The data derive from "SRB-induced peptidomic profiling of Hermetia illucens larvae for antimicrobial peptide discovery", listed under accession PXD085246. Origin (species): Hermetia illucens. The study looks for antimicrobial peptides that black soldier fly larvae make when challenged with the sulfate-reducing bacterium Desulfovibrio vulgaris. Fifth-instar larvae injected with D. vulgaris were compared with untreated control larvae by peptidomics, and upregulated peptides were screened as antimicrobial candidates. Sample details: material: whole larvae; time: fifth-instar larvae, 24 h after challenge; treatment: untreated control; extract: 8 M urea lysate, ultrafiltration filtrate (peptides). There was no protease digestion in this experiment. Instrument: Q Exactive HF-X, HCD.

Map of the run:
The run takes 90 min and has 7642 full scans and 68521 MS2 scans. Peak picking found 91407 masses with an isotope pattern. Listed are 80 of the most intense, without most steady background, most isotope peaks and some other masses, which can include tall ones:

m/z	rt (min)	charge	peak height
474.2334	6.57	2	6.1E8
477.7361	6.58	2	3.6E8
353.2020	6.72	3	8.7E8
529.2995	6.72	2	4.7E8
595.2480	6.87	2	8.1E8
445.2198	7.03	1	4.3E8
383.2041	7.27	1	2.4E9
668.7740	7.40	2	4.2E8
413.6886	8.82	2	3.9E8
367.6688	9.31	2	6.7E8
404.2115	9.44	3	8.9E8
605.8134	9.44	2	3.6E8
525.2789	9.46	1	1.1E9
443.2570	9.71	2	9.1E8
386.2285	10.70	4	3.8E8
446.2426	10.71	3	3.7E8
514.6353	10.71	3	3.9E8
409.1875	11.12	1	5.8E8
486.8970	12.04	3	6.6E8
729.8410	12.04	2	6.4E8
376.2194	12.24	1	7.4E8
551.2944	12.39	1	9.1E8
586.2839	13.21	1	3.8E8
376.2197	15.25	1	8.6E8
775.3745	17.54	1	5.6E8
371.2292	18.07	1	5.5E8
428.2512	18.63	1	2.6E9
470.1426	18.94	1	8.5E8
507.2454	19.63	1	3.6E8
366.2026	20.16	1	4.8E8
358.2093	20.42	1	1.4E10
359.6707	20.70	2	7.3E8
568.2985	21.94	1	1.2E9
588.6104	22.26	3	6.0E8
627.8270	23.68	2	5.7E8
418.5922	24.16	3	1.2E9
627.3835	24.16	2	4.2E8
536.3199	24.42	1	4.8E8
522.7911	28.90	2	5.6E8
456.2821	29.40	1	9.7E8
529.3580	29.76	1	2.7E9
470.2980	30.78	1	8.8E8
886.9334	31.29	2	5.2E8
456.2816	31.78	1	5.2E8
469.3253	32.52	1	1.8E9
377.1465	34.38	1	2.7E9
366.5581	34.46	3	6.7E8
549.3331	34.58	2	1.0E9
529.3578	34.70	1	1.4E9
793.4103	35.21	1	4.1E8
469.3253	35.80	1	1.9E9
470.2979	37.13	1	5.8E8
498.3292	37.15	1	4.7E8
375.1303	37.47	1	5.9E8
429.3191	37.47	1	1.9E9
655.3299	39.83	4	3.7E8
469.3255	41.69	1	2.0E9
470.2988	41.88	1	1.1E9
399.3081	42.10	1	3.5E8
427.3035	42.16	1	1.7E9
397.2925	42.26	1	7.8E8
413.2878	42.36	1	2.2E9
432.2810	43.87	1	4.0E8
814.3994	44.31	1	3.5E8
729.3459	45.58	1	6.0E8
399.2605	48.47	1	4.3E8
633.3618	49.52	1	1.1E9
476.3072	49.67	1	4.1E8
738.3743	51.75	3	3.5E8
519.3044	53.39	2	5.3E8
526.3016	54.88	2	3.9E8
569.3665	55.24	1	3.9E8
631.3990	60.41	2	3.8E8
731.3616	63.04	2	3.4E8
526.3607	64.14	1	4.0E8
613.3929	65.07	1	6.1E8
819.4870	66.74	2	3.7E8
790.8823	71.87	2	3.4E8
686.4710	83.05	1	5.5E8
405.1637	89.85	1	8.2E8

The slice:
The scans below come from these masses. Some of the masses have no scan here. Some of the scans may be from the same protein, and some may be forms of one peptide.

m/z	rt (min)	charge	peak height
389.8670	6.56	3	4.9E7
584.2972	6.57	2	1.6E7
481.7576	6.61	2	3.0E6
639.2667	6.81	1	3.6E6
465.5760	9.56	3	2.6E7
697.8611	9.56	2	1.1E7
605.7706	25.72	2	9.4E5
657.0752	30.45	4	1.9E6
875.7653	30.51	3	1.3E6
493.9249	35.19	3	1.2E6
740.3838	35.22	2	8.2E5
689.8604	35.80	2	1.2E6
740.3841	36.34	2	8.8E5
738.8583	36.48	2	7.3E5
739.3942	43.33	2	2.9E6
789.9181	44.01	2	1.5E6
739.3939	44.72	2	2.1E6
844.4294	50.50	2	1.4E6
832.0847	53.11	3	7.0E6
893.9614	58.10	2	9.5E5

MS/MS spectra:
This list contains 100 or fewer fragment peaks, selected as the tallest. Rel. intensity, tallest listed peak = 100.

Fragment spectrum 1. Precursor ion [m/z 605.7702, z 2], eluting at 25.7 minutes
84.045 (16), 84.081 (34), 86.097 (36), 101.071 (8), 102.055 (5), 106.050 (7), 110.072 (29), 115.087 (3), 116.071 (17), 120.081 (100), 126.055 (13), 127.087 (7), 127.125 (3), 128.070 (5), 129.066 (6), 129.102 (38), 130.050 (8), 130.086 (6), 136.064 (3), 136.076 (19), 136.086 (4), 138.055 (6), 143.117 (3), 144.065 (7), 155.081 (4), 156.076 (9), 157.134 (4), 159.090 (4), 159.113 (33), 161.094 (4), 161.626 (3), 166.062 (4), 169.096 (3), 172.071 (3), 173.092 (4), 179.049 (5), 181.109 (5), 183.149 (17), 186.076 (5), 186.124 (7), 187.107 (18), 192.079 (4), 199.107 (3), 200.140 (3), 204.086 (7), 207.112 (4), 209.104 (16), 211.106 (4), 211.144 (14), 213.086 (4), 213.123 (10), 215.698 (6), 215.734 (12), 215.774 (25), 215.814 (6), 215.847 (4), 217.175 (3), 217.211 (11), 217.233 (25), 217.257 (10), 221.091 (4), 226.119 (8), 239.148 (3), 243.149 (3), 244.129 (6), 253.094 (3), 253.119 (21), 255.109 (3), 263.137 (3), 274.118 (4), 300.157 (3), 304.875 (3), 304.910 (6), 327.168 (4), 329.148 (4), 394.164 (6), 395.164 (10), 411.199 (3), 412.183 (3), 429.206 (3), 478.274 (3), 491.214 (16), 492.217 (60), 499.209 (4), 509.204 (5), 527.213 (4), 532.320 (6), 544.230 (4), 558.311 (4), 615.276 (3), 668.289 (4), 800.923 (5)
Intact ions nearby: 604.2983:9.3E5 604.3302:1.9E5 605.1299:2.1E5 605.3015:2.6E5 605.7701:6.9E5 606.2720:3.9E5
Ion assignments:
106.050 → y(1)+
253.119 → y(2)+
187.107 → b(2)+
244.129 → b(3)+
429.206 → b(5)+
544.230 → b(6)+
615.276 → b(7)+
169.096 → b(2)-H2O+
226.119 → b(3)-H2O+
411.199 → b(5)-H2O+
412.183 → b(5)-NH3+
527.213 → b(6)-NH3+
668.289 → b(8)-H2O+
159.113 → a(2)+
329.148 → internal ADAA
84.045 → imm. Q-NH3
101.071 → imm. Q
120.081 → imm. F
Hits:
1) SVGNADAAQGSFS | probable, 85%
Protein: Uncharacterized protein (HERILL_LOCUS5472, A0A7R8UKW8)

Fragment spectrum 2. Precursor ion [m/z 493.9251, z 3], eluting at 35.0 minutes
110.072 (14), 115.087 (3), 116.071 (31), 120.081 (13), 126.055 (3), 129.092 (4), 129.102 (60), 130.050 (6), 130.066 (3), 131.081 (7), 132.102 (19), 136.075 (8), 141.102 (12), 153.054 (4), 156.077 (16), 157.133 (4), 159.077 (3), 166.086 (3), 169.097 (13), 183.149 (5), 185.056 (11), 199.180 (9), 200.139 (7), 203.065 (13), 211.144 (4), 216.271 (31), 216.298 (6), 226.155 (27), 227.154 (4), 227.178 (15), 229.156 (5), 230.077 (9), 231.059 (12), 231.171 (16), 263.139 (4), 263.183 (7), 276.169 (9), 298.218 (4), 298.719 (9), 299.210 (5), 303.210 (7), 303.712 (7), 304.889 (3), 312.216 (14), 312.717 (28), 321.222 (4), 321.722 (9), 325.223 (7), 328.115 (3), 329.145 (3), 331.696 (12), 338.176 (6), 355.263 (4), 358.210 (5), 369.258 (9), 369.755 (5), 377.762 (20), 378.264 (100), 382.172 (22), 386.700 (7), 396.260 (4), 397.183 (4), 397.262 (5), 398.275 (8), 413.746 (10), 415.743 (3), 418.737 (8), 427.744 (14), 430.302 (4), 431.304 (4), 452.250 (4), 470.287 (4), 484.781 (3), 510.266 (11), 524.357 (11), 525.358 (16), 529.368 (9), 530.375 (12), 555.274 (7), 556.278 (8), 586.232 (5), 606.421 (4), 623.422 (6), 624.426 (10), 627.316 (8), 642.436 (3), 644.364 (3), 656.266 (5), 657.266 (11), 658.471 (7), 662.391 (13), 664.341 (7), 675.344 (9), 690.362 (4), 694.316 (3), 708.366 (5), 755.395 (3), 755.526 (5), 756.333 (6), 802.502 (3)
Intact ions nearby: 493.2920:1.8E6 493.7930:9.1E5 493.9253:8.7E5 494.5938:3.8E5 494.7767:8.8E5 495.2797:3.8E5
Ion assignments:
156.077 → y(1)+
382.172 → y(3)+
675.344 → y(6)+
338.176 → y(6)++
386.700 → y(7)++
159.077 → b(2)+
397.183 → b(4)+
510.266 → b(5)+
708.366 → b(7)+
690.362 → b(7)-H2O+
131.081 → a(2)+
110.072 → imm. H
Hits:
1) TGTHIPTPPPVPEH | probable, 90%
Protein: Uncharacterized protein (HERILL_LOCUS5472, A0A7R8UKW8)

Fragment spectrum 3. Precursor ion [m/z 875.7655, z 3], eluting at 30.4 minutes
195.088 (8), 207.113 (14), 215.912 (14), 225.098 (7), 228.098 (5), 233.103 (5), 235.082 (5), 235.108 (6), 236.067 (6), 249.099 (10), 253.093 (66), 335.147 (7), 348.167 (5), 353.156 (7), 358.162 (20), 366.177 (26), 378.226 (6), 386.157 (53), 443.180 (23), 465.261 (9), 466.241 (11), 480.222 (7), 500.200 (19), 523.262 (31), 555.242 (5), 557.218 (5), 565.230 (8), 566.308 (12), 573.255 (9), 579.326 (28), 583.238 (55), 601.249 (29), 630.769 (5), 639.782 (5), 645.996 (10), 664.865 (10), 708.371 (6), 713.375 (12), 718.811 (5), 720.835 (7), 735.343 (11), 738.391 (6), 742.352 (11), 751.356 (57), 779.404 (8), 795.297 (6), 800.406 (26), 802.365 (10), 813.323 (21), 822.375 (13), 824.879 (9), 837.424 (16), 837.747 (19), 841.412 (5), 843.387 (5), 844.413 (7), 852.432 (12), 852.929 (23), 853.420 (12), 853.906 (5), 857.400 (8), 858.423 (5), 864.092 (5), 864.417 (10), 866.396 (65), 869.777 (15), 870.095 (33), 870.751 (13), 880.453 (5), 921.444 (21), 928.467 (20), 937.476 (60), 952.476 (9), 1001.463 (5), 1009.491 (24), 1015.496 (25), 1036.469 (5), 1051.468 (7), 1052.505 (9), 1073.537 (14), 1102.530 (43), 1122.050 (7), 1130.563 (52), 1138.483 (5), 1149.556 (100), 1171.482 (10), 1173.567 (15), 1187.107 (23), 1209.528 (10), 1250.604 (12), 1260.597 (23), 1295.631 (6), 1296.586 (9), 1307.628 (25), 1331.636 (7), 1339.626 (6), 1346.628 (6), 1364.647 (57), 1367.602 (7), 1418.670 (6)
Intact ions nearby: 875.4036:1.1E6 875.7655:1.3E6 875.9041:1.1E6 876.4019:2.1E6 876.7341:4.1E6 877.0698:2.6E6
Ion assignments:
466.241 → y(3)+
523.262 → y(4)+
735.343 → y(6)+
822.375 → y(7)+
921.444 → y(8)+
1036.469 → y(9)+
852.432 → y(15)++
952.476 → y(17)++
1009.491 → y(18)++
1073.537 → y(19)++
1130.563 → y(20)++
1187.107 → y(21)++
837.424 → y(22)+++
253.093 → b(2)+
366.177 → b(3)+
480.222 → b(4)+
738.391 → b(13)++
852.929 → b(15)++
1122.050 → y(20)-NH3++
235.082 → b(2)-H2O+
348.167 → b(3)-H2O+
844.413 → b(15)-NH3++
937.476 → b(17)-NH3++
225.098 → a(2)+
870.095 → parent-NH3+++
Hits:
1) DHINKNAEARNLVNDVSPDGQYR | confident, 99%
Protein: Uncharacterized protein (HERILL_LOCUS5472, A0A7R8UKW8)

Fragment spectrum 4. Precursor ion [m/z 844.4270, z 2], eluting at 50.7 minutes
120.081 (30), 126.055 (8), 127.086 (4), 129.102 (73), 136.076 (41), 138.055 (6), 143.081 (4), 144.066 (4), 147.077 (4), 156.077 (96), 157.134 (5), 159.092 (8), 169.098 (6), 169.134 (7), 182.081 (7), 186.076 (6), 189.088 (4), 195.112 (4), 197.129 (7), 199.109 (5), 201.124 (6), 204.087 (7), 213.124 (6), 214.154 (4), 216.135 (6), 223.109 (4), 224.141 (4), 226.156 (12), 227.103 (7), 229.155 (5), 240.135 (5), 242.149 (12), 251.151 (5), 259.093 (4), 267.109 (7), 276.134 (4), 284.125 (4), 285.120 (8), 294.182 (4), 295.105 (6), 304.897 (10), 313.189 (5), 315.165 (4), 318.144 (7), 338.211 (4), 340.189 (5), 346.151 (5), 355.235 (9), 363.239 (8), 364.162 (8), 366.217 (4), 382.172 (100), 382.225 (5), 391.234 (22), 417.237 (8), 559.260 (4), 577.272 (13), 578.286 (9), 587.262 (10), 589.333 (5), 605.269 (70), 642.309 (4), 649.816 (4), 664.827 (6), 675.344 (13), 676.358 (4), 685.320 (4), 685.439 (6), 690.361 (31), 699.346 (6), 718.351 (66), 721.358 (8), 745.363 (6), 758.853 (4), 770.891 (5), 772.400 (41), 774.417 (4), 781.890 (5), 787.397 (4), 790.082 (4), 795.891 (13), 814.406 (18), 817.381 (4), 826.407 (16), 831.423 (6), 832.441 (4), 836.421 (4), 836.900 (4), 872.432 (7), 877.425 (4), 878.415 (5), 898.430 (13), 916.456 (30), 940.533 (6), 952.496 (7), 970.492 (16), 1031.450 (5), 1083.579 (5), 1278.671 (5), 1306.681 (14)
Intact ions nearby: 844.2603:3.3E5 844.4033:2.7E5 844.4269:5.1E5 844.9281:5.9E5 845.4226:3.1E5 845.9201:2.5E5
Relative to scan 2, the neutral mass is about 208.09 Da heavier. The peaks in common include that scan's y(1)+, y(3)+ and y(6)+. Shifted by that mass: scan 2's b(4)+ to 605.269 (b(6)+ here), b(5)+ to 718.351 (b(7)+ here), b(7)+ to 916.456 (b(9)+ here).
Ion assignments:
156.077 → y(1)+
285.120 → y(2)+
382.172 → y(3)+
578.286 → y(5)+
675.344 → y(6)+
772.400 → y(7)+
970.492 → y(9)+
1083.579 → y(10)+
605.269 → b(6)+
718.351 → b(7)+
916.456 → b(9)+
1306.681 → b(13)+
267.109 → y(2)-H2O+
364.162 → y(3)-H2O+
952.496 → y(9)-H2O+
587.262 → b(6)-H2O+
898.430 → b(9)-H2O+
577.272 → a(6)+
690.361 → a(7)+
169.134 → internal PV-CO
195.112 → internal PP
197.129 → internal PV
199.109 → internal PT
227.103 → internal PE
251.151 → internal HI
294.182 → internal PPV
391.234 → internal PPPV
589.333 → internal PTPPPV
Hits:
1) (-17.03)-QPTGTHIPTPPPVPEH | confident, 99%
Protein: Uncharacterized protein (HERILL_LOCUS5472, A0A7R8UKW8)

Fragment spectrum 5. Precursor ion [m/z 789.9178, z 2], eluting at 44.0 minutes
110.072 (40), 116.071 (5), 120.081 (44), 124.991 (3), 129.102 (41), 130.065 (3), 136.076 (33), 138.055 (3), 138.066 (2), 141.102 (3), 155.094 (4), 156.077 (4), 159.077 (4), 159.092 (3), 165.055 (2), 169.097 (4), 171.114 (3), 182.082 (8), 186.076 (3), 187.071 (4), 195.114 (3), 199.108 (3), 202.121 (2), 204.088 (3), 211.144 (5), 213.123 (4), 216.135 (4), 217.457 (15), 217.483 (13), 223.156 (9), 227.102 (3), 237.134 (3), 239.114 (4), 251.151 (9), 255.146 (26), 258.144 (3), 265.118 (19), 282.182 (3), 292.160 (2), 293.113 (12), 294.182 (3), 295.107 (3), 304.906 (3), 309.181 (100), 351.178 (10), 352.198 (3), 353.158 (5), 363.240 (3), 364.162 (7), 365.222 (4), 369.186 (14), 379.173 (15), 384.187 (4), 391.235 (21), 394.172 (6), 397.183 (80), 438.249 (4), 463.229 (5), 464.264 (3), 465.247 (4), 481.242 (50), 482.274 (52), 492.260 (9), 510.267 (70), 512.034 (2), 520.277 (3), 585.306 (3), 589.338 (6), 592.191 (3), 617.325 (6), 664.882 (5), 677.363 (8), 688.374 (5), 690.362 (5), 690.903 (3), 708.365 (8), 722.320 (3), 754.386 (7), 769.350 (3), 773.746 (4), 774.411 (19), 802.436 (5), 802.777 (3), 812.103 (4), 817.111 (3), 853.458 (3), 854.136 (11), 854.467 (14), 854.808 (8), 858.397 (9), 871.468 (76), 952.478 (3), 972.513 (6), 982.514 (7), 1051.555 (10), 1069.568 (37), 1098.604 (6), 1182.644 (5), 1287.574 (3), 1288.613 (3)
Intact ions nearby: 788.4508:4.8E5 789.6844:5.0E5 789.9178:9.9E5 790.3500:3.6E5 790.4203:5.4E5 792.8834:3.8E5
Against scan 2, this peptide measures about 99.07 Da heavier. The peaks in common include scan 2's b(2)+, b(4)+, b(5)+ and b(7)+. Moved by the same mass: scan 2's y(1)+ to 255.146 (y(2)+ here), y(3)+ to 481.242 (y(4)+ here), y(6)+ to 774.411 (y(7)+ here).
Ion assignments:
255.146 → y(2)+
384.187 → y(3)+
481.242 → y(4)+
677.363 → y(6)+
774.411 → y(7)+
871.468 → y(8)+
972.513 → y(9)+
1069.568 → y(10)+
1182.644 → y(11)+
159.077 → b(2)+
397.183 → b(4)+
510.267 → b(5)+
708.365 → b(7)+
1098.604 → b(11)+
237.134 → y(2)-H2O+
463.229 → y(4)-H2O+
853.458 → y(8)-H2O+
1051.555 → y(10)-H2O+
379.173 → b(4)-H2O+
492.260 → b(5)-H2O+
690.362 → b(7)-H2O+
369.186 → a(4)+
482.274 → a(5)+
171.114 → internal PT-CO
195.114 → internal PP
199.108 → internal PT
211.144 → internal IP
223.156 → internal HI-CO
227.102 → internal PE
239.114 → internal TH
251.151 → internal HI
294.182 → internal PPV
352.198 → internal THI
364.162 → internal PEH
391.235 → internal PPPV
520.277 → internal PPVPE
589.338 → internal PTPPPV
617.325 → internal PPPVPE
110.072 → imm. H
Hits:
1) TGTHIPTPPPVPEHV | confident, 99%
Protein: Uncharacterized protein (HERILL_LOCUS5472, A0A7R8UKW8)

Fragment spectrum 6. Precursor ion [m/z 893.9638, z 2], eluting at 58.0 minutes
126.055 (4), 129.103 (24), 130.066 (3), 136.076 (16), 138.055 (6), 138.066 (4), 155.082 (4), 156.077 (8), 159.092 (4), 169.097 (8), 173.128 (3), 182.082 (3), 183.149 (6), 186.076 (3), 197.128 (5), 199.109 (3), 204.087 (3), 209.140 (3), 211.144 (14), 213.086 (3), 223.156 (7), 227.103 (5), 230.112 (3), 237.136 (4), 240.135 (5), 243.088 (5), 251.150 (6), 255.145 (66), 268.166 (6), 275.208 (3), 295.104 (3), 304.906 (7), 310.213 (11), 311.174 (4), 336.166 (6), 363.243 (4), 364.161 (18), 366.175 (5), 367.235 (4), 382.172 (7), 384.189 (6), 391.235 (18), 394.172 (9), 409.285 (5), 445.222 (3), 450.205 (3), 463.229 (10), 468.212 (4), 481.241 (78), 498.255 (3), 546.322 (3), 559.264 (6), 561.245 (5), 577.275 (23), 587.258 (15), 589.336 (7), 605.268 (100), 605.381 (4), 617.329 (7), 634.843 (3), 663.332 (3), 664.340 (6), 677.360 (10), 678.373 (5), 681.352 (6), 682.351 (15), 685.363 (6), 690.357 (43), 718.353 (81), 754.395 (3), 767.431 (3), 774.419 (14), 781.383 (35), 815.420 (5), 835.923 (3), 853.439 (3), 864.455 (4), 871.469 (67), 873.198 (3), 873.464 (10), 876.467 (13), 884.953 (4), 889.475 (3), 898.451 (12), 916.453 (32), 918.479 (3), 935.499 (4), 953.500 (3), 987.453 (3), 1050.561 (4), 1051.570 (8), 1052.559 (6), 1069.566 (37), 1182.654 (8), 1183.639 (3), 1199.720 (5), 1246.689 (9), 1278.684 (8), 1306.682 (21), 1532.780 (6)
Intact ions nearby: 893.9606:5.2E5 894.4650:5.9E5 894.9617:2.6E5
Compared with scan 4, the neutral mass is about 99.07 Da heavier. The peaks in common include scan 4's b(6)+, b(7)+, b(9)+ and b(13)+. Moved by the same mass: scan 4's y(1)+ to 255.145 (y(2)+ here), y(2)+ to 384.189 (y(3)+ here), y(3)+ to 481.241 (y(4)+ here), y(5)+ to 677.360 (y(6)+ here), y(6)+ to 774.419 (y(7)+ here).
Ion assignments:
255.145 → y(2)+
384.189 → y(3)+
481.241 → y(4)+
677.360 → y(6)+
774.419 → y(7)+
871.469 → y(8)+
1069.566 → y(10)+
1182.654 → y(11)+
468.212 → b(5)+
605.268 → b(6)+
718.353 → b(7)+
916.453 → b(9)+
1306.682 → b(13)+
1532.780 → b(15)+
237.136 → y(2)-H2O+
366.175 → y(3)-H2O+
463.229 → y(4)-H2O+
587.258 → b(6)-H2O+
898.451 → b(9)-H2O+
498.255 → b(10)-H2O++
577.275 → a(6)+
690.357 → a(7)+
1278.684 → a(13)+
884.953 → parent-H2O++
183.149 → internal IP-CO
197.128 → internal PV
199.109 → internal PT
211.144 → internal IP
223.156 → internal HI-CO
227.103 → internal PE
251.150 → internal HI
364.161 → internal PEH
391.235 → internal PPPV
589.336 → internal PTPPPV
617.329 → internal PPPVPE
Hits:
1) (-17.03)-QPTGTHIPTPPPVPEHV | confident, 99%
Protein: Uncharacterized protein (HERILL_LOCUS5472, A0A7R8UKW8)

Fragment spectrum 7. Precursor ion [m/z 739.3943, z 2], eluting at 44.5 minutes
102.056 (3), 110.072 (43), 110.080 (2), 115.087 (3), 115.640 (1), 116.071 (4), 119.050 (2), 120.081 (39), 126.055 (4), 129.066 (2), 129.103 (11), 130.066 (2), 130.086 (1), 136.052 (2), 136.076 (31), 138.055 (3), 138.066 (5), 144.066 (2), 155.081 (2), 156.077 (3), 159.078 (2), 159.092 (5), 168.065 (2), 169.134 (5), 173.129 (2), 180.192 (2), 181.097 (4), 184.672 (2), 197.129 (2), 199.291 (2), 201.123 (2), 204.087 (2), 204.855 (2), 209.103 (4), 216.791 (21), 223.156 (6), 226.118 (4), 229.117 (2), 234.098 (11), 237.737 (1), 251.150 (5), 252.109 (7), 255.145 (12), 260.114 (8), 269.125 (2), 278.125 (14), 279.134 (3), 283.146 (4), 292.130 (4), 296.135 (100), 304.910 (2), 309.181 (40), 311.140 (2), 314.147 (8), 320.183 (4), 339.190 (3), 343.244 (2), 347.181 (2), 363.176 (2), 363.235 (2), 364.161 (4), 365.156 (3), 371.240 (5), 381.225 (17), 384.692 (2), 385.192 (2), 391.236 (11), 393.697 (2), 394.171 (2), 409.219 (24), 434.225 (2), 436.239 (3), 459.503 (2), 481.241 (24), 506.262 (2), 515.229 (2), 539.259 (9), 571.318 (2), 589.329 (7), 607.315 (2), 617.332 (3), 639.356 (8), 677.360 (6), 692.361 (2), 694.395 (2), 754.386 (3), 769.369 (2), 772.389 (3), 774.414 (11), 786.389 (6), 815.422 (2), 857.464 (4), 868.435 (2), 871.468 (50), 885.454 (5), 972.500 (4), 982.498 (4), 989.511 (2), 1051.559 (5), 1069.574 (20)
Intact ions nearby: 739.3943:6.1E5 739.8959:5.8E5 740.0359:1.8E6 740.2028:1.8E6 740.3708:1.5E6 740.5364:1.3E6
Compared with scan 5, this peptide measures about 101.05 Da lighter. The peaks in common include that scan's y(2)+, y(4)+, y(6)+, y(7)+, y(8)+ and y(10)+. Moved by the same mass: that scan's b(4)+ to 296.135 (b(3)+ here), b(5)+ to 409.219 (b(4)+ here), b(7)+ to 607.315 (b(6)+ here).
Ion assignments:
255.145 → y(2)+
481.241 → y(4)+
677.360 → y(6)+
774.414 → y(7)+
871.468 → y(8)+
436.239 → y(8)++
1069.574 → y(10)+
159.078 → b(2)+
296.135 → b(3)+
409.219 → b(4)+
607.315 → b(6)+
1051.559 → y(10)-H2O+
278.125 → b(3)-H2O+
381.225 → a(4)+
169.134 → internal PV-CO
197.129 → internal PV
223.156 → internal HI-CO
251.150 → internal HI
364.161 → internal PEH
391.236 → internal PPPV
617.332 → internal PPPVPE
102.056 → imm. E
110.072 → imm. H
Hits:
1) GTHIPTPPPVPEHV | confident, 99%
Protein: Uncharacterized protein (HERILL_LOCUS5472, A0A7R8UKW8)

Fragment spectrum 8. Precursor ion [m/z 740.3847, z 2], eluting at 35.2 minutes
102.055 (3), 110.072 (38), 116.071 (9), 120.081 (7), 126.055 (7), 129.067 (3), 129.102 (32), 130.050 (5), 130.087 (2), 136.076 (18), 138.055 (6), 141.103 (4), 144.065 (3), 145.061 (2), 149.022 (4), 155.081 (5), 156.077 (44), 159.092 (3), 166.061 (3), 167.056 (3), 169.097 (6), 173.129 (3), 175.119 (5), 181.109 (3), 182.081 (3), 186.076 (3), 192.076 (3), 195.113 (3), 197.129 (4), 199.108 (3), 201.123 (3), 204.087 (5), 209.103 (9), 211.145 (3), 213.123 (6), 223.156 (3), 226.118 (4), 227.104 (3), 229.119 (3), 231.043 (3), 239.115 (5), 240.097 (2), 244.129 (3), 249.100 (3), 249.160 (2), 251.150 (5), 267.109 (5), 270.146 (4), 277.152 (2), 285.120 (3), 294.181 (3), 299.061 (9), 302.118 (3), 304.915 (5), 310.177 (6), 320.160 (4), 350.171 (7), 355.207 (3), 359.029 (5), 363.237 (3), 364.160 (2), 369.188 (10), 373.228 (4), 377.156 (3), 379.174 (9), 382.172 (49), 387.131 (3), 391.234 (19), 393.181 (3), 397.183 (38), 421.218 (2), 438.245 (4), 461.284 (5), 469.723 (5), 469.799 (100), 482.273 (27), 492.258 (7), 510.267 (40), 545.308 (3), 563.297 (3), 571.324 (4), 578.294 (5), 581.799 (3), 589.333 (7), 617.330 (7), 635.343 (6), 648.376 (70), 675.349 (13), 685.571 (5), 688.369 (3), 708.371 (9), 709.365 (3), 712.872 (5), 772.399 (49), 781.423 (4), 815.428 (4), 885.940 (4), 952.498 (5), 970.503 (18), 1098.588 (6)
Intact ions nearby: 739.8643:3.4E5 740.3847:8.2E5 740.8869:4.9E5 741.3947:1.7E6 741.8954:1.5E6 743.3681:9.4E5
Same neutral mass as scan 2, at another charge and at about the same time. The peaks in common include that scan's b(4)+, b(5)+, b(7)+, y(1)+, y(3)+ and y(6)+.
Ion assignments:
156.077 → y(1)+
285.120 → y(2)+
382.172 → y(3)+
578.294 → y(5)+
675.349 → y(6)+
772.399 → y(7)+
970.503 → y(9)+
397.183 → b(4)+
510.267 → b(5)+
708.371 → b(7)+
1098.588 → b(11)+
267.109 → y(2)-H2O+
364.160 → y(3)-H2O+
952.498 → y(9)-H2O+
379.174 → b(4)-H2O+
492.258 → b(5)-H2O+
369.188 → a(4)+
482.273 → a(5)+
294.181 → internal PPV
391.234 → internal PPPV
589.333 → internal PTPPPV
617.330 → internal PPPVPE
102.055 → imm. E
110.072 → imm. H
Hits:
1) TGTHIPTPPPVPEH | confident, 99%
Protein: Uncharacterized protein (HERILL_LOCUS5472, A0A7R8UKW8)

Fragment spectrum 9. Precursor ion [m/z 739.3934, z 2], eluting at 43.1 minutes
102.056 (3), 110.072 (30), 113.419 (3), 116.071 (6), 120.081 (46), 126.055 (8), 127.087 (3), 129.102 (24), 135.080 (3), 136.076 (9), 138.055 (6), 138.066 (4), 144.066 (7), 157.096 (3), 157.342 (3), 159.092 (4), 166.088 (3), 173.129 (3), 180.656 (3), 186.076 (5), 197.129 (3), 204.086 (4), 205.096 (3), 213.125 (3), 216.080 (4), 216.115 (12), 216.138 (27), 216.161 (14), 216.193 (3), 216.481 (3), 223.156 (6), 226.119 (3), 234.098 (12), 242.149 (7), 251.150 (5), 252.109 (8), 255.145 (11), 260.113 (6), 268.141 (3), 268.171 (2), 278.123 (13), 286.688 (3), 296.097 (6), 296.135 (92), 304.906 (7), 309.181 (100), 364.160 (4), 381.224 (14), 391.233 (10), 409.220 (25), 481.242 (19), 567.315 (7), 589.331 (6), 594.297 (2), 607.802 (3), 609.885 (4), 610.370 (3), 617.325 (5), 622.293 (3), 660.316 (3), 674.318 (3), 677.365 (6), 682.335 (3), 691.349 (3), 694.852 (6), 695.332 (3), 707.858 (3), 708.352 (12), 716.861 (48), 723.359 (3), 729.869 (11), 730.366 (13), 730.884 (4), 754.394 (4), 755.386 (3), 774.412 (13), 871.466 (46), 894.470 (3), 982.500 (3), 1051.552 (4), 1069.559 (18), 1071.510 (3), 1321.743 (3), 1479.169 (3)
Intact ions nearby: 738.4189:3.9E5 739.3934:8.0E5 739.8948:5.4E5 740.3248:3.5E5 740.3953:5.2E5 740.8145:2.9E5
Same precursor as scan 7. The peaks in common include scan 7's b(3)+, b(4)+, y(2)+, y(4)+, y(6)+, y(7)+, y(8)+ and y(10)+.
Ion assignments:
255.145 → y(2)+
481.242 → y(4)+
677.365 → y(6)+
774.412 → y(7)+
871.466 → y(8)+
1069.559 → y(10)+
296.135 → b(3)+
409.220 → b(4)+
1051.552 → y(10)-H2O+
278.123 → b(3)-H2O+
268.141 → a(3)+
381.224 → a(4)+
730.884 → parent-NH3++
364.160 → internal PEH
391.233 → internal PPPV
589.331 → internal PTPPPV
617.325 → internal PPPVPE
102.056 → imm. E
110.072 → imm. H
Hits:
1) GTHIPTPPPVPEHV | confident, 99%
Protein: Uncharacterized protein (HERILL_LOCUS5472, A0A7R8UKW8)

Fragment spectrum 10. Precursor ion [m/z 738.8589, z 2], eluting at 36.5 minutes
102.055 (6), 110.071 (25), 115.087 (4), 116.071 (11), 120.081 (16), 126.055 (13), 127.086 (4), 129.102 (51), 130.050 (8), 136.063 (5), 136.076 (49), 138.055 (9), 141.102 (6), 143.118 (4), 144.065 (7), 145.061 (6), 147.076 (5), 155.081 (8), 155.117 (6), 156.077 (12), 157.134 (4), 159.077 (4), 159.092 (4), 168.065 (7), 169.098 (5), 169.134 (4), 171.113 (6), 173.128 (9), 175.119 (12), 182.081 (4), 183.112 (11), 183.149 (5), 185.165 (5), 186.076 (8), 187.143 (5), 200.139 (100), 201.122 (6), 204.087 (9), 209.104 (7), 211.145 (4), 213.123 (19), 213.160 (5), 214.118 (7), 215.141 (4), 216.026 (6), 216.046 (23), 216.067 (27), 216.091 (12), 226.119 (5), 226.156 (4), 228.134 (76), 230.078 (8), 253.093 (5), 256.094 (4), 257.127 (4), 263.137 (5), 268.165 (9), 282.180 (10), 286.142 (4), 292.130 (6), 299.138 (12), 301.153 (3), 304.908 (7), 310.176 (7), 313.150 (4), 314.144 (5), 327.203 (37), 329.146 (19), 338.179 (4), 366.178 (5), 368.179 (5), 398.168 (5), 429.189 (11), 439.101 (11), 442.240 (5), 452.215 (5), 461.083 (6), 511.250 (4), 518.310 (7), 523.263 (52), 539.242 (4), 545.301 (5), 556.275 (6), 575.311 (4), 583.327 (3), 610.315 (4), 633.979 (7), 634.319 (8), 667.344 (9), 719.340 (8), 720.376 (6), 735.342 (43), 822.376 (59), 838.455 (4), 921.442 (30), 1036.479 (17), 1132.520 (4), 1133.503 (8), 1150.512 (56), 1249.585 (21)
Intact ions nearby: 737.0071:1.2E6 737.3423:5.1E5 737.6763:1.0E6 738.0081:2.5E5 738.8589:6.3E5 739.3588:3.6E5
Relative to scan 3, this peptide measures about 1148.57 Da lighter. Recurring here: that scan's y(4)+, y(6)+, y(7)+, y(8)+ and y(9)+.
Ion assignments:
175.119 → y(1)+
338.179 → y(2)+
523.263 → y(4)+
735.342 → y(6)+
368.179 → y(6)++
822.376 → y(7)+
921.442 → y(8)+
1036.479 → y(9)+
1150.512 → y(10)+
1249.585 → y(11)+
228.134 → b(2)+
327.203 → b(3)+
556.275 → b(5)+
452.215 → y(8)-H2O++
310.176 → b(3)-NH3+
539.242 → b(5)-NH3+
200.139 → a(2)+
185.165 → internal LV-CO
213.160 → internal LV
214.118 → internal VN
230.078 → internal ND
292.130 → internal QY
329.146 → internal VND
398.168 → internal PDGQ
136.076 → imm. Y
Hits:
1) NLVNDVSPDGQYR | confident, 99%
Protein: Uncharacterized protein (HERILL_LOCUS5472, A0A7R8UKW8)

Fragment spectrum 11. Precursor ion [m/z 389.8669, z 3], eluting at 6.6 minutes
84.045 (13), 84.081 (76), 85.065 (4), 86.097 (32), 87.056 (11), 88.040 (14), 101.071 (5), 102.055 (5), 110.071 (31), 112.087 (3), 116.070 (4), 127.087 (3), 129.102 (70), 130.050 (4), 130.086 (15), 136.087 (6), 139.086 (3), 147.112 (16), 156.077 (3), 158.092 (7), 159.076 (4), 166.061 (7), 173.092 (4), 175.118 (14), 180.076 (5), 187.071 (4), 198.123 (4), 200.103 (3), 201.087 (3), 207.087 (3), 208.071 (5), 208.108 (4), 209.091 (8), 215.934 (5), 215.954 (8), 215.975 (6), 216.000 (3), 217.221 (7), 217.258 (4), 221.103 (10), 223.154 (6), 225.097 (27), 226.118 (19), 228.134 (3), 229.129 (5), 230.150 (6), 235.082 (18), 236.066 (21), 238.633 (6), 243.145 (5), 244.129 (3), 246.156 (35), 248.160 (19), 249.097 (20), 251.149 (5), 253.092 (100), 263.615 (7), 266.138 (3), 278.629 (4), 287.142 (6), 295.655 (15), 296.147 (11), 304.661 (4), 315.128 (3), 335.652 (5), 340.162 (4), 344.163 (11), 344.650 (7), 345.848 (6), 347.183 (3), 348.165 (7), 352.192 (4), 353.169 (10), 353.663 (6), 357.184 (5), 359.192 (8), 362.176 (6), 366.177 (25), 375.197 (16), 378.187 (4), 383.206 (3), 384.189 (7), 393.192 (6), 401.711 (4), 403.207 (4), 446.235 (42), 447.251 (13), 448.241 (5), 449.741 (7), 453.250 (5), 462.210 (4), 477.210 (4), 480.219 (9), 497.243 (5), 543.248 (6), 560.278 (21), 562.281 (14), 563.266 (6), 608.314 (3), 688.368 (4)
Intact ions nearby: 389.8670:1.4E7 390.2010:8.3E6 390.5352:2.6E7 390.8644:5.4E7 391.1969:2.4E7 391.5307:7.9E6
Relative to scan 3, this peptide measures about 1457.70 Da lighter. The peaks in common include that scan's b(2)+, b(3)+ and b(4)+. Shifted by that mass, divided by the ion's charge: that scan's y(20)++ to 401.711 (y(7)++ here).
Ion assignments:
175.118 → y(1)+
246.156 → y(2)+
375.197 → y(3)+
446.235 → y(4)+
560.278 → y(5)+
688.368 → y(6)+
401.711 → y(7)++
253.092 → b(2)+
366.177 → b(3)+
480.219 → b(4)+
608.314 → b(5)+
304.661 → b(5)++
497.243 → b(9)++
158.092 → y(1)-NH3+
229.129 → y(2)-NH3+
357.184 → y(3)-H2O+
543.248 → y(5)-NH3+
449.741 → y(8)-NH3++
235.082 → b(2)-H2O+
348.165 → b(3)-H2O+
462.210 → b(4)-H2O+
295.655 → b(5)-H2O++
296.147 → b(5)-NH3++
353.169 → b(6)-NH3++
88.040 → a(1)+
225.097 → a(2)+
384.189 → parent-NH3+++
173.092 → internal AE-CO
201.087 → internal AE
223.154 → internal HI-CO
228.134 → internal IN
243.145 → internal NK
251.149 → internal HI
315.128 → internal NAE
84.045 → imm. E-H2O
84.081 → imm. K-NH3
86.097 → imm. L/I
87.056 → imm. N
102.055 → imm. E
110.071 → imm. H
112.087 → imm. R-NH3
Hits:
1) DHINKNAEAR | confident, 99%
Protein: Uncharacterized protein (HERILL_LOCUS5472, A0A7R8UKW8)

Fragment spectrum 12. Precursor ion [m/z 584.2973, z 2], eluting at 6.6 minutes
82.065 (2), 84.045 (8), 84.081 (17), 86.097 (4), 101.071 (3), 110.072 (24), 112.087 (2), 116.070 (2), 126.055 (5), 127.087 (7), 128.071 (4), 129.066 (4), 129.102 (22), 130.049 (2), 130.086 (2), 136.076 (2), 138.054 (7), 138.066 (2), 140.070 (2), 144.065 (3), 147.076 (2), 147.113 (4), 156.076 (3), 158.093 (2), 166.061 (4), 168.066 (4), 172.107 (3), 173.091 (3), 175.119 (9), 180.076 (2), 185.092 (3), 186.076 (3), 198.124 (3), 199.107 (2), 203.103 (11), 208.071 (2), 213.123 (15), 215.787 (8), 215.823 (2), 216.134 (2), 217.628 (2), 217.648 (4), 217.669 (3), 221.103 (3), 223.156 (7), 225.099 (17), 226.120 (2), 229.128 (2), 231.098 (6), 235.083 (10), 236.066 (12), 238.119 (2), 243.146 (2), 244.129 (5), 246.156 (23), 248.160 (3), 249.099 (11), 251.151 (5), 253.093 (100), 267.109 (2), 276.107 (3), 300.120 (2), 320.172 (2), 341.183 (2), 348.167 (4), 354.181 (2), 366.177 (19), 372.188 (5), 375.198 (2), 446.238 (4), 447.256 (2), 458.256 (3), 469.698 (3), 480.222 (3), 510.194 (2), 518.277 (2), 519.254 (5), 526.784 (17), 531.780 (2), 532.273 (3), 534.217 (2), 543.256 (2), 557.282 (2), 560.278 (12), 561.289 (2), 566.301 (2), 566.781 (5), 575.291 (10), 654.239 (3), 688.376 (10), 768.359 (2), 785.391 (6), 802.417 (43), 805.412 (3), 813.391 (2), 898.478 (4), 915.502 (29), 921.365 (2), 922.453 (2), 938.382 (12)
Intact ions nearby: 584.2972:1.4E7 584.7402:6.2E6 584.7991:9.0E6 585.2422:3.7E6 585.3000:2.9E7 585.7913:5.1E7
The same neutral mass as scan 11, at another charge and at about the same time. The peaks in common include that scan's b(3)+, b(4)+, y(1)+, y(2)+, y(3)+, y(4)+, y(5)+ and y(6)+.
Ion assignments:
175.119 → y(1)+
246.156 → y(2)+
375.198 → y(3)+
446.238 → y(4)+
560.278 → y(5)+
688.376 → y(6)+
802.417 → y(7)+
915.502 → y(8)+
458.256 → y(8)++
526.784 → y(9)++
253.093 → b(2)+
366.177 → b(3)+
480.222 → b(4)+
158.093 → y(1)-NH3+
229.128 → y(2)-NH3+
543.256 → y(5)-NH3+
785.391 → y(7)-NH3+
898.478 → y(8)-NH3+
235.083 → b(2)-H2O+
348.167 → b(3)-H2O+
225.099 → a(2)+
575.291 → parent-H2O++
223.156 → internal HI-CO
243.146 → internal NK
251.151 → internal HI
84.045 → imm. E-H2O
84.081 → imm. K-NH3
86.097 → imm. L/I
110.072 → imm. H
112.087 → imm. R-NH3
Hits:
1) DHINKNAEAR | confident, 99%
Protein: Uncharacterized protein (HERILL_LOCUS5472, A0A7R8UKW8)

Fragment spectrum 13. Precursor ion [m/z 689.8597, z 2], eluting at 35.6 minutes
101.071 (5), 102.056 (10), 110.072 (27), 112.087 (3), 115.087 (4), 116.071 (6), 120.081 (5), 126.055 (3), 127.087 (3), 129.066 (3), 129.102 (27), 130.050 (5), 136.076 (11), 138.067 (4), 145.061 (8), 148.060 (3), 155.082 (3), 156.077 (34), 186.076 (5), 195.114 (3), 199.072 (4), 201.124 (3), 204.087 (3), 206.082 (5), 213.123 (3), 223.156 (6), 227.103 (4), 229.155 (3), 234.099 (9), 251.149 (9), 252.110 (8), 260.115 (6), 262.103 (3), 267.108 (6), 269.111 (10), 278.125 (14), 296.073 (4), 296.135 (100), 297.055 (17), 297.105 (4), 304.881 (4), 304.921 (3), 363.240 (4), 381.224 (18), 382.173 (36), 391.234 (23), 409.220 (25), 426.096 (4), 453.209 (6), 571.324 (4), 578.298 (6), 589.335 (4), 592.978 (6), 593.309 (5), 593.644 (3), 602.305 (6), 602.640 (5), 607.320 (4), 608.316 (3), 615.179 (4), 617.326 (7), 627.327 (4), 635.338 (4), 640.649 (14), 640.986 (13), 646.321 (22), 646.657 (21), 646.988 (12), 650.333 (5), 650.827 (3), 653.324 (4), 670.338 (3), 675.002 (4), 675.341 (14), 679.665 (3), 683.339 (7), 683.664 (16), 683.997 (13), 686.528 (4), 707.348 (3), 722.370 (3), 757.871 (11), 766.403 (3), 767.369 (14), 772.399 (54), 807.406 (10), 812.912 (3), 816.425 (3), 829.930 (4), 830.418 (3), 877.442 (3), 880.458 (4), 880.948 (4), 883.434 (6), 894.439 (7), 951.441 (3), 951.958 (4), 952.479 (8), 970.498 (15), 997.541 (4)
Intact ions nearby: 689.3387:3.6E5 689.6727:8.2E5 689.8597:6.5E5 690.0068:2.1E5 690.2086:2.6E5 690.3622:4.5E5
Compared with scan 9, the neutral mass is about 99.07 Da lighter. The peaks in common include scan 9's b(3)+ and b(4)+. Shifted by that mass: that scan's y(2)+ to 156.077 (y(1)+ here), y(4)+ to 382.173 (y(3)+ here), y(6)+ to 578.298 (y(5)+ here), y(7)+ to 675.341 (y(6)+ here), y(8)+ to 772.399 (y(7)+ here).
Ion assignments:
156.077 → y(1)+
382.173 → y(3)+
578.298 → y(5)+
675.341 → y(6)+
772.399 → y(7)+
970.498 → y(9)+
296.135 → b(3)+
409.220 → b(4)+
607.320 → b(6)+
997.541 → b(10)+
138.067 → y(1)-H2O+
267.108 → y(2)-H2O+
278.125 → b(3)-H2O+
381.224 → a(4)+
391.234 → internal PPPV
589.335 → internal PTPPPV
617.326 → internal PPPVPE
102.056 → imm. E
110.072 → imm. H
Hits:
1) GTHIPTPPPVPEH | confident, 99%
Protein: Uncharacterized protein (HERILL_LOCUS5472, A0A7R8UKW8)

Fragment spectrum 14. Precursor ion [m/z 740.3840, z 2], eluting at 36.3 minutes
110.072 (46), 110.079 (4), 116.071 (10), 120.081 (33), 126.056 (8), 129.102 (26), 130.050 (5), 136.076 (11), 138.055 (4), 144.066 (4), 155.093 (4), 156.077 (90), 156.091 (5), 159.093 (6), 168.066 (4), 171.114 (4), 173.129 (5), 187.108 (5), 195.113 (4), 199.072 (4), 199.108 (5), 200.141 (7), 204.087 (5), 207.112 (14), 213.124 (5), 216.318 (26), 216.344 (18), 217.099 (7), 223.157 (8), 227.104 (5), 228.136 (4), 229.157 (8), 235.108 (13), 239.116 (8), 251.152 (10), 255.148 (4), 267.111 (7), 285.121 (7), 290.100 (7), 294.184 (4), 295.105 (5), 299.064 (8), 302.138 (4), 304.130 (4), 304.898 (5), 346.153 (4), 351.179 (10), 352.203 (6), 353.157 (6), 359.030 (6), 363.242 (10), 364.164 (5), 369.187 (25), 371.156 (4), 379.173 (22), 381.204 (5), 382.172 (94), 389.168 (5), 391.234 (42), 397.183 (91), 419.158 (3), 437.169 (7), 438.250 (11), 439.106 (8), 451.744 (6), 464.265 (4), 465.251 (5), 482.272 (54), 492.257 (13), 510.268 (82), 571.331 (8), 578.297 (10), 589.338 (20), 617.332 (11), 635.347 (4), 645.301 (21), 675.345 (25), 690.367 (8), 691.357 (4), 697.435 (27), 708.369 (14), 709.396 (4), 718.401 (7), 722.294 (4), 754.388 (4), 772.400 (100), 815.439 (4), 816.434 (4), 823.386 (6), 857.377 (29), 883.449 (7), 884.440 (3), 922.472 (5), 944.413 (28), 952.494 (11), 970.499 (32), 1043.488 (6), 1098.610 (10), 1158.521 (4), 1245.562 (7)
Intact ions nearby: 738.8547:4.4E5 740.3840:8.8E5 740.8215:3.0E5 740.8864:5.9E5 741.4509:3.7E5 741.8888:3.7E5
Same neutral mass as scan 2, at another charge. Recurring here: that scan's b(4)+, b(5)+, b(7)+, y(1)+, y(3)+ and y(6)+.
Ion assignments:
156.077 → y(1)+
285.121 → y(2)+
382.172 → y(3)+
578.297 → y(5)+
675.345 → y(6)+
772.400 → y(7)+
970.499 → y(9)+
397.183 → b(4)+
510.268 → b(5)+
708.369 → b(7)+
451.744 → b(9)++
267.111 → y(2)-H2O+
364.164 → y(3)-H2O+
754.388 → y(7)-H2O+
952.494 → y(9)-H2O+
379.173 → b(4)-H2O+
492.257 → b(5)-H2O+
369.187 → a(4)+
482.272 → a(5)+
171.114 → internal PT-CO
195.113 → internal PP
199.108 → internal PT
223.157 → internal HI-CO
227.104 → internal PE
239.116 → internal TH
251.152 → internal HI
294.184 → internal PPV
391.234 → internal PPPV
589.338 → internal PTPPPV
617.332 → internal PPPVPE
110.072 → imm. H
Hits:
1) TGTHIPTPPPVPEH | confident, 99%
Protein: Uncharacterized protein (HERILL_LOCUS5472, A0A7R8UKW8)

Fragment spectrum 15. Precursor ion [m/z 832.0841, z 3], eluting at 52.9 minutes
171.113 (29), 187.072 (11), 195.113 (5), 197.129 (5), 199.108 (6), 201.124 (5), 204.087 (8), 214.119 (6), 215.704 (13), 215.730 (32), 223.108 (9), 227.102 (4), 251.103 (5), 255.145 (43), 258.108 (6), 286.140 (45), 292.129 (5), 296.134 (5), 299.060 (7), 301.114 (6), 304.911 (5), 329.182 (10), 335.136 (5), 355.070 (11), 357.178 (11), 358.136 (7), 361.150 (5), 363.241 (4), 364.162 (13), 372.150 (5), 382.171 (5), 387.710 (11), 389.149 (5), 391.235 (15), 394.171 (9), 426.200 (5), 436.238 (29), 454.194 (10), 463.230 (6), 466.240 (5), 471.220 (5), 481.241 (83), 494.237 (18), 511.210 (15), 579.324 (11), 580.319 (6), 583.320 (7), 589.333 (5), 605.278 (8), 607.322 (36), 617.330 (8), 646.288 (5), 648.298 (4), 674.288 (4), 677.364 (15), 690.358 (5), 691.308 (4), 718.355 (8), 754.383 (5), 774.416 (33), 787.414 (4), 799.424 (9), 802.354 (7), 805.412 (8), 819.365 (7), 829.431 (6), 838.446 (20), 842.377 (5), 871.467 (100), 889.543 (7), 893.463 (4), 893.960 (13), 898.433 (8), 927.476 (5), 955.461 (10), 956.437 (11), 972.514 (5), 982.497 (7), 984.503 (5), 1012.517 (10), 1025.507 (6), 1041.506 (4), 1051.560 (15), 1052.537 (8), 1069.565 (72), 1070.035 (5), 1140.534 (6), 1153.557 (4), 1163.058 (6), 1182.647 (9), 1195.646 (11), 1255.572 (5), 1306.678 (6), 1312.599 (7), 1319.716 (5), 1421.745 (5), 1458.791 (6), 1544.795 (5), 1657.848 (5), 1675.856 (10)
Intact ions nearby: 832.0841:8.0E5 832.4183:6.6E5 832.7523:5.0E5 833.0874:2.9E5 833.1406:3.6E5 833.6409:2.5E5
Relative to scan 5, this peptide measures about 915.41 Da heavier. The peaks in common include scan 5's y(2)+, y(4)+, y(6)+, y(7)+, y(8)+, y(9)+, y(10)+ and y(11)+. Shifted by that mass: that scan's b(4)+ to 1312.599 (b(13)+ here).
Ion assignments:
255.145 → y(2)+
481.241 → y(4)+
677.364 → y(6)+
774.416 → y(7)+
387.710 → y(7)++
871.467 → y(8)+
436.238 → y(8)++
972.514 → y(9)+
1069.565 → y(10)+
1182.647 → y(11)+
1319.716 → y(12)+
838.446 → y(16)++
1012.517 → y(19)++
171.113 → b(2)+
286.140 → b(3)+
357.178 → b(4)+
471.220 → b(5)+
691.308 → b(7)+
819.365 → b(8)+
1312.599 → b(13)+
463.230 → y(4)-H2O+
1051.560 → y(10)-H2O+
829.431 → y(16)-H2O++
893.463 → y(17)-H2O++
893.960 → y(17)-NH3++
1153.557 → y(22)-H2O++
454.194 → b(5)-NH3+
511.210 → b(6)-NH3+
329.182 → a(4)+
187.072 → internal AD
195.113 → internal PP
197.129 → internal PV
199.108 → internal PT
227.102 → internal PE
258.108 → internal ADA
292.129 → internal YQ
296.134 → internal GTH
301.114 → internal DAN
335.136 → internal NGY
358.136 → internal DANG
364.162 → internal PEH
372.150 → internal ADAN
391.235 → internal PPPV
494.237 → internal PTGTH
589.333 → internal PTPPPV
607.322 → internal PTGTHI
617.330 → internal PPPVPE
Hits:
1) VADANGYQPTGTHIPTPPPVPEHV | confident, 99%
Protein: Uncharacterized protein (HERILL_LOCUS5472, A0A7R8UKW8)

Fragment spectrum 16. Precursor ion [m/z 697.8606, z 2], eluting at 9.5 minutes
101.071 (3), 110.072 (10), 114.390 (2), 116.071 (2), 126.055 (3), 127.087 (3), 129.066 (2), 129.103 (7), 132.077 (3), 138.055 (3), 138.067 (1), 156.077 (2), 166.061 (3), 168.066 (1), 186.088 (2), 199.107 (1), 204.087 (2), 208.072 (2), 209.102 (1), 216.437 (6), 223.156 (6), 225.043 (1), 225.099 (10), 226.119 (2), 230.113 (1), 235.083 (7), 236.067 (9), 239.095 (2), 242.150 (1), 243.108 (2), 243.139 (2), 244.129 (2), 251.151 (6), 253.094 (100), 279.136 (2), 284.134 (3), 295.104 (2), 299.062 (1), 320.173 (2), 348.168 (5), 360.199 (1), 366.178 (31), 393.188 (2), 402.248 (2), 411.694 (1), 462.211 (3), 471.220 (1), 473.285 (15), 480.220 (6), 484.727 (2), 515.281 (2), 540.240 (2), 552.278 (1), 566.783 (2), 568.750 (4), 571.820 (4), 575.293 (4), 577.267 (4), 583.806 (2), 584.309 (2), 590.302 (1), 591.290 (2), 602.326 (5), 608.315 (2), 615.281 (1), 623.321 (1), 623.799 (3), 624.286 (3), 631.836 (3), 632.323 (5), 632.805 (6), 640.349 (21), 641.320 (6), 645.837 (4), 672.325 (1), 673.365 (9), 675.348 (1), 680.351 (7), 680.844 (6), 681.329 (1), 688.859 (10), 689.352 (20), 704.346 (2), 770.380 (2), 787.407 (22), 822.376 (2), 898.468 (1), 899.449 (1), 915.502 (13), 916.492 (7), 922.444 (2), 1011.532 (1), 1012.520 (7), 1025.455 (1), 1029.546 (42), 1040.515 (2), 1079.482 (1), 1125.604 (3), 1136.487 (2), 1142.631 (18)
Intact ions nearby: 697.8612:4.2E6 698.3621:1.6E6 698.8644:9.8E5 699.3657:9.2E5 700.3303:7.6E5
Compared with scan 12, the neutral mass is about 227.13 Da heavier. Shared peaks include that scan's b(2)+, b(3)+ and b(4)+. Shifted by that mass: scan 12's y(1)+ to 402.248 (y(3)+ here), y(2)+ to 473.285 (y(4)+ here), y(3)+ to 602.326 (y(5)+ here), y(4)+ to 673.365 (y(6)+ here), y(5)+ to 787.407 (y(7)+ here).
Ion assignments:
402.248 → y(3)+
473.285 → y(4)+
602.326 → y(5)+
673.365 → y(6)+
787.407 → y(7)+
915.502 → y(8)+
1029.546 → y(9)+
515.281 → y(9)++
1142.631 → y(10)+
571.820 → y(10)++
640.349 → y(11)++
253.094 → b(2)+
366.178 → b(3)+
480.220 → b(4)+
608.315 → b(5)+
922.444 → b(8)+
575.293 → b(10)++
770.380 → y(7)-NH3+
1011.532 → y(9)-H2O+
1012.520 → y(9)-NH3+
1125.604 → y(10)-NH3+
631.836 → y(11)-NH3++
235.083 → b(2)-H2O+
348.168 → b(3)-H2O+
462.211 → b(4)-H2O+
590.302 → b(5)-H2O+
591.290 → b(5)-NH3+
704.346 → b(6)-H2O+
566.783 → b(10)-NH3++
623.799 → b(11)-NH3++
225.099 → a(2)+
688.859 → parent-H2O++
689.352 → parent-NH3++
186.088 → internal NA
223.156 → internal HI-CO
251.151 → internal HI
110.072 → imm. H
Hits:
1) DHINKNAEARNL | confident, 99%
Protein: Uncharacterized protein (HERILL_LOCUS5472, A0A7R8UKW8)

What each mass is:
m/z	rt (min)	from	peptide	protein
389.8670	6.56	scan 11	DHINKNAEAR	Uncharacterized protein (A0A7R8UKW8)
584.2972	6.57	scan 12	DHINKNAEAR	Uncharacterized protein (A0A7R8UKW8)
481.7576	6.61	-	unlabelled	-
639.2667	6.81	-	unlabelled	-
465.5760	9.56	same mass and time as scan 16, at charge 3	DHINKNAEARNL	Uncharacterized protein (A0A7R8UKW8)
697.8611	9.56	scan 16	DHINKNAEARNL	Uncharacterized protein (A0A7R8UKW8)
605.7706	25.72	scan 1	SVGNADAAQGSFS	Uncharacterized protein (A0A7R8UKW8)
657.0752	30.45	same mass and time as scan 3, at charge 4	DHINKNAEARNLVNDVSPDGQYR	Uncharacterized protein (A0A7R8UKW8)
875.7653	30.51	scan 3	DHINKNAEARNLVNDVSPDGQYR	Uncharacterized protein (A0A7R8UKW8)
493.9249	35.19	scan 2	TGTHIPTPPPVPEH	Uncharacterized protein (A0A7R8UKW8)
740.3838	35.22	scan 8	TGTHIPTPPPVPEH	Uncharacterized protein (A0A7R8UKW8)
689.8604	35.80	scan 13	GTHIPTPPPVPEH	Uncharacterized protein (A0A7R8UKW8)
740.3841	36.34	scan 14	TGTHIPTPPPVPEH	Uncharacterized protein (A0A7R8UKW8)
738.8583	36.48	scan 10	NLVNDVSPDGQYR	Uncharacterized protein (A0A7R8UKW8)
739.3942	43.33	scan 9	GTHIPTPPPVPEHV	Uncharacterized protein (A0A7R8UKW8)
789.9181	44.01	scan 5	TGTHIPTPPPVPEHV	Uncharacterized protein (A0A7R8UKW8)
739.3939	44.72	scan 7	GTHIPTPPPVPEHV	Uncharacterized protein (A0A7R8UKW8)
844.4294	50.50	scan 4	(-17.03)-QPTGTHIPTPPPVPEH	Uncharacterized protein (A0A7R8UKW8)
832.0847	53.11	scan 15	VADANGYQPTGTHIPTPPPVPEHV	Uncharacterized protein (A0A7R8UKW8)
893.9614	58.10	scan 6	(-17.03)-QPTGTHIPTPPPVPEHV	Uncharacterized protein (A0A7R8UKW8)

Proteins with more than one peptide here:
- Scans 1, 2, 3, 4, 5, 6, 7, 8, 9, 10, 11, 12, 13, 14, 15 and 16: 12 peptides of Uncharacterized protein (HERILL_LOCUS5472, A0A7R8UKW8). These scans cover residues 17-39, 52-64 and 78-101 of its 125 residues.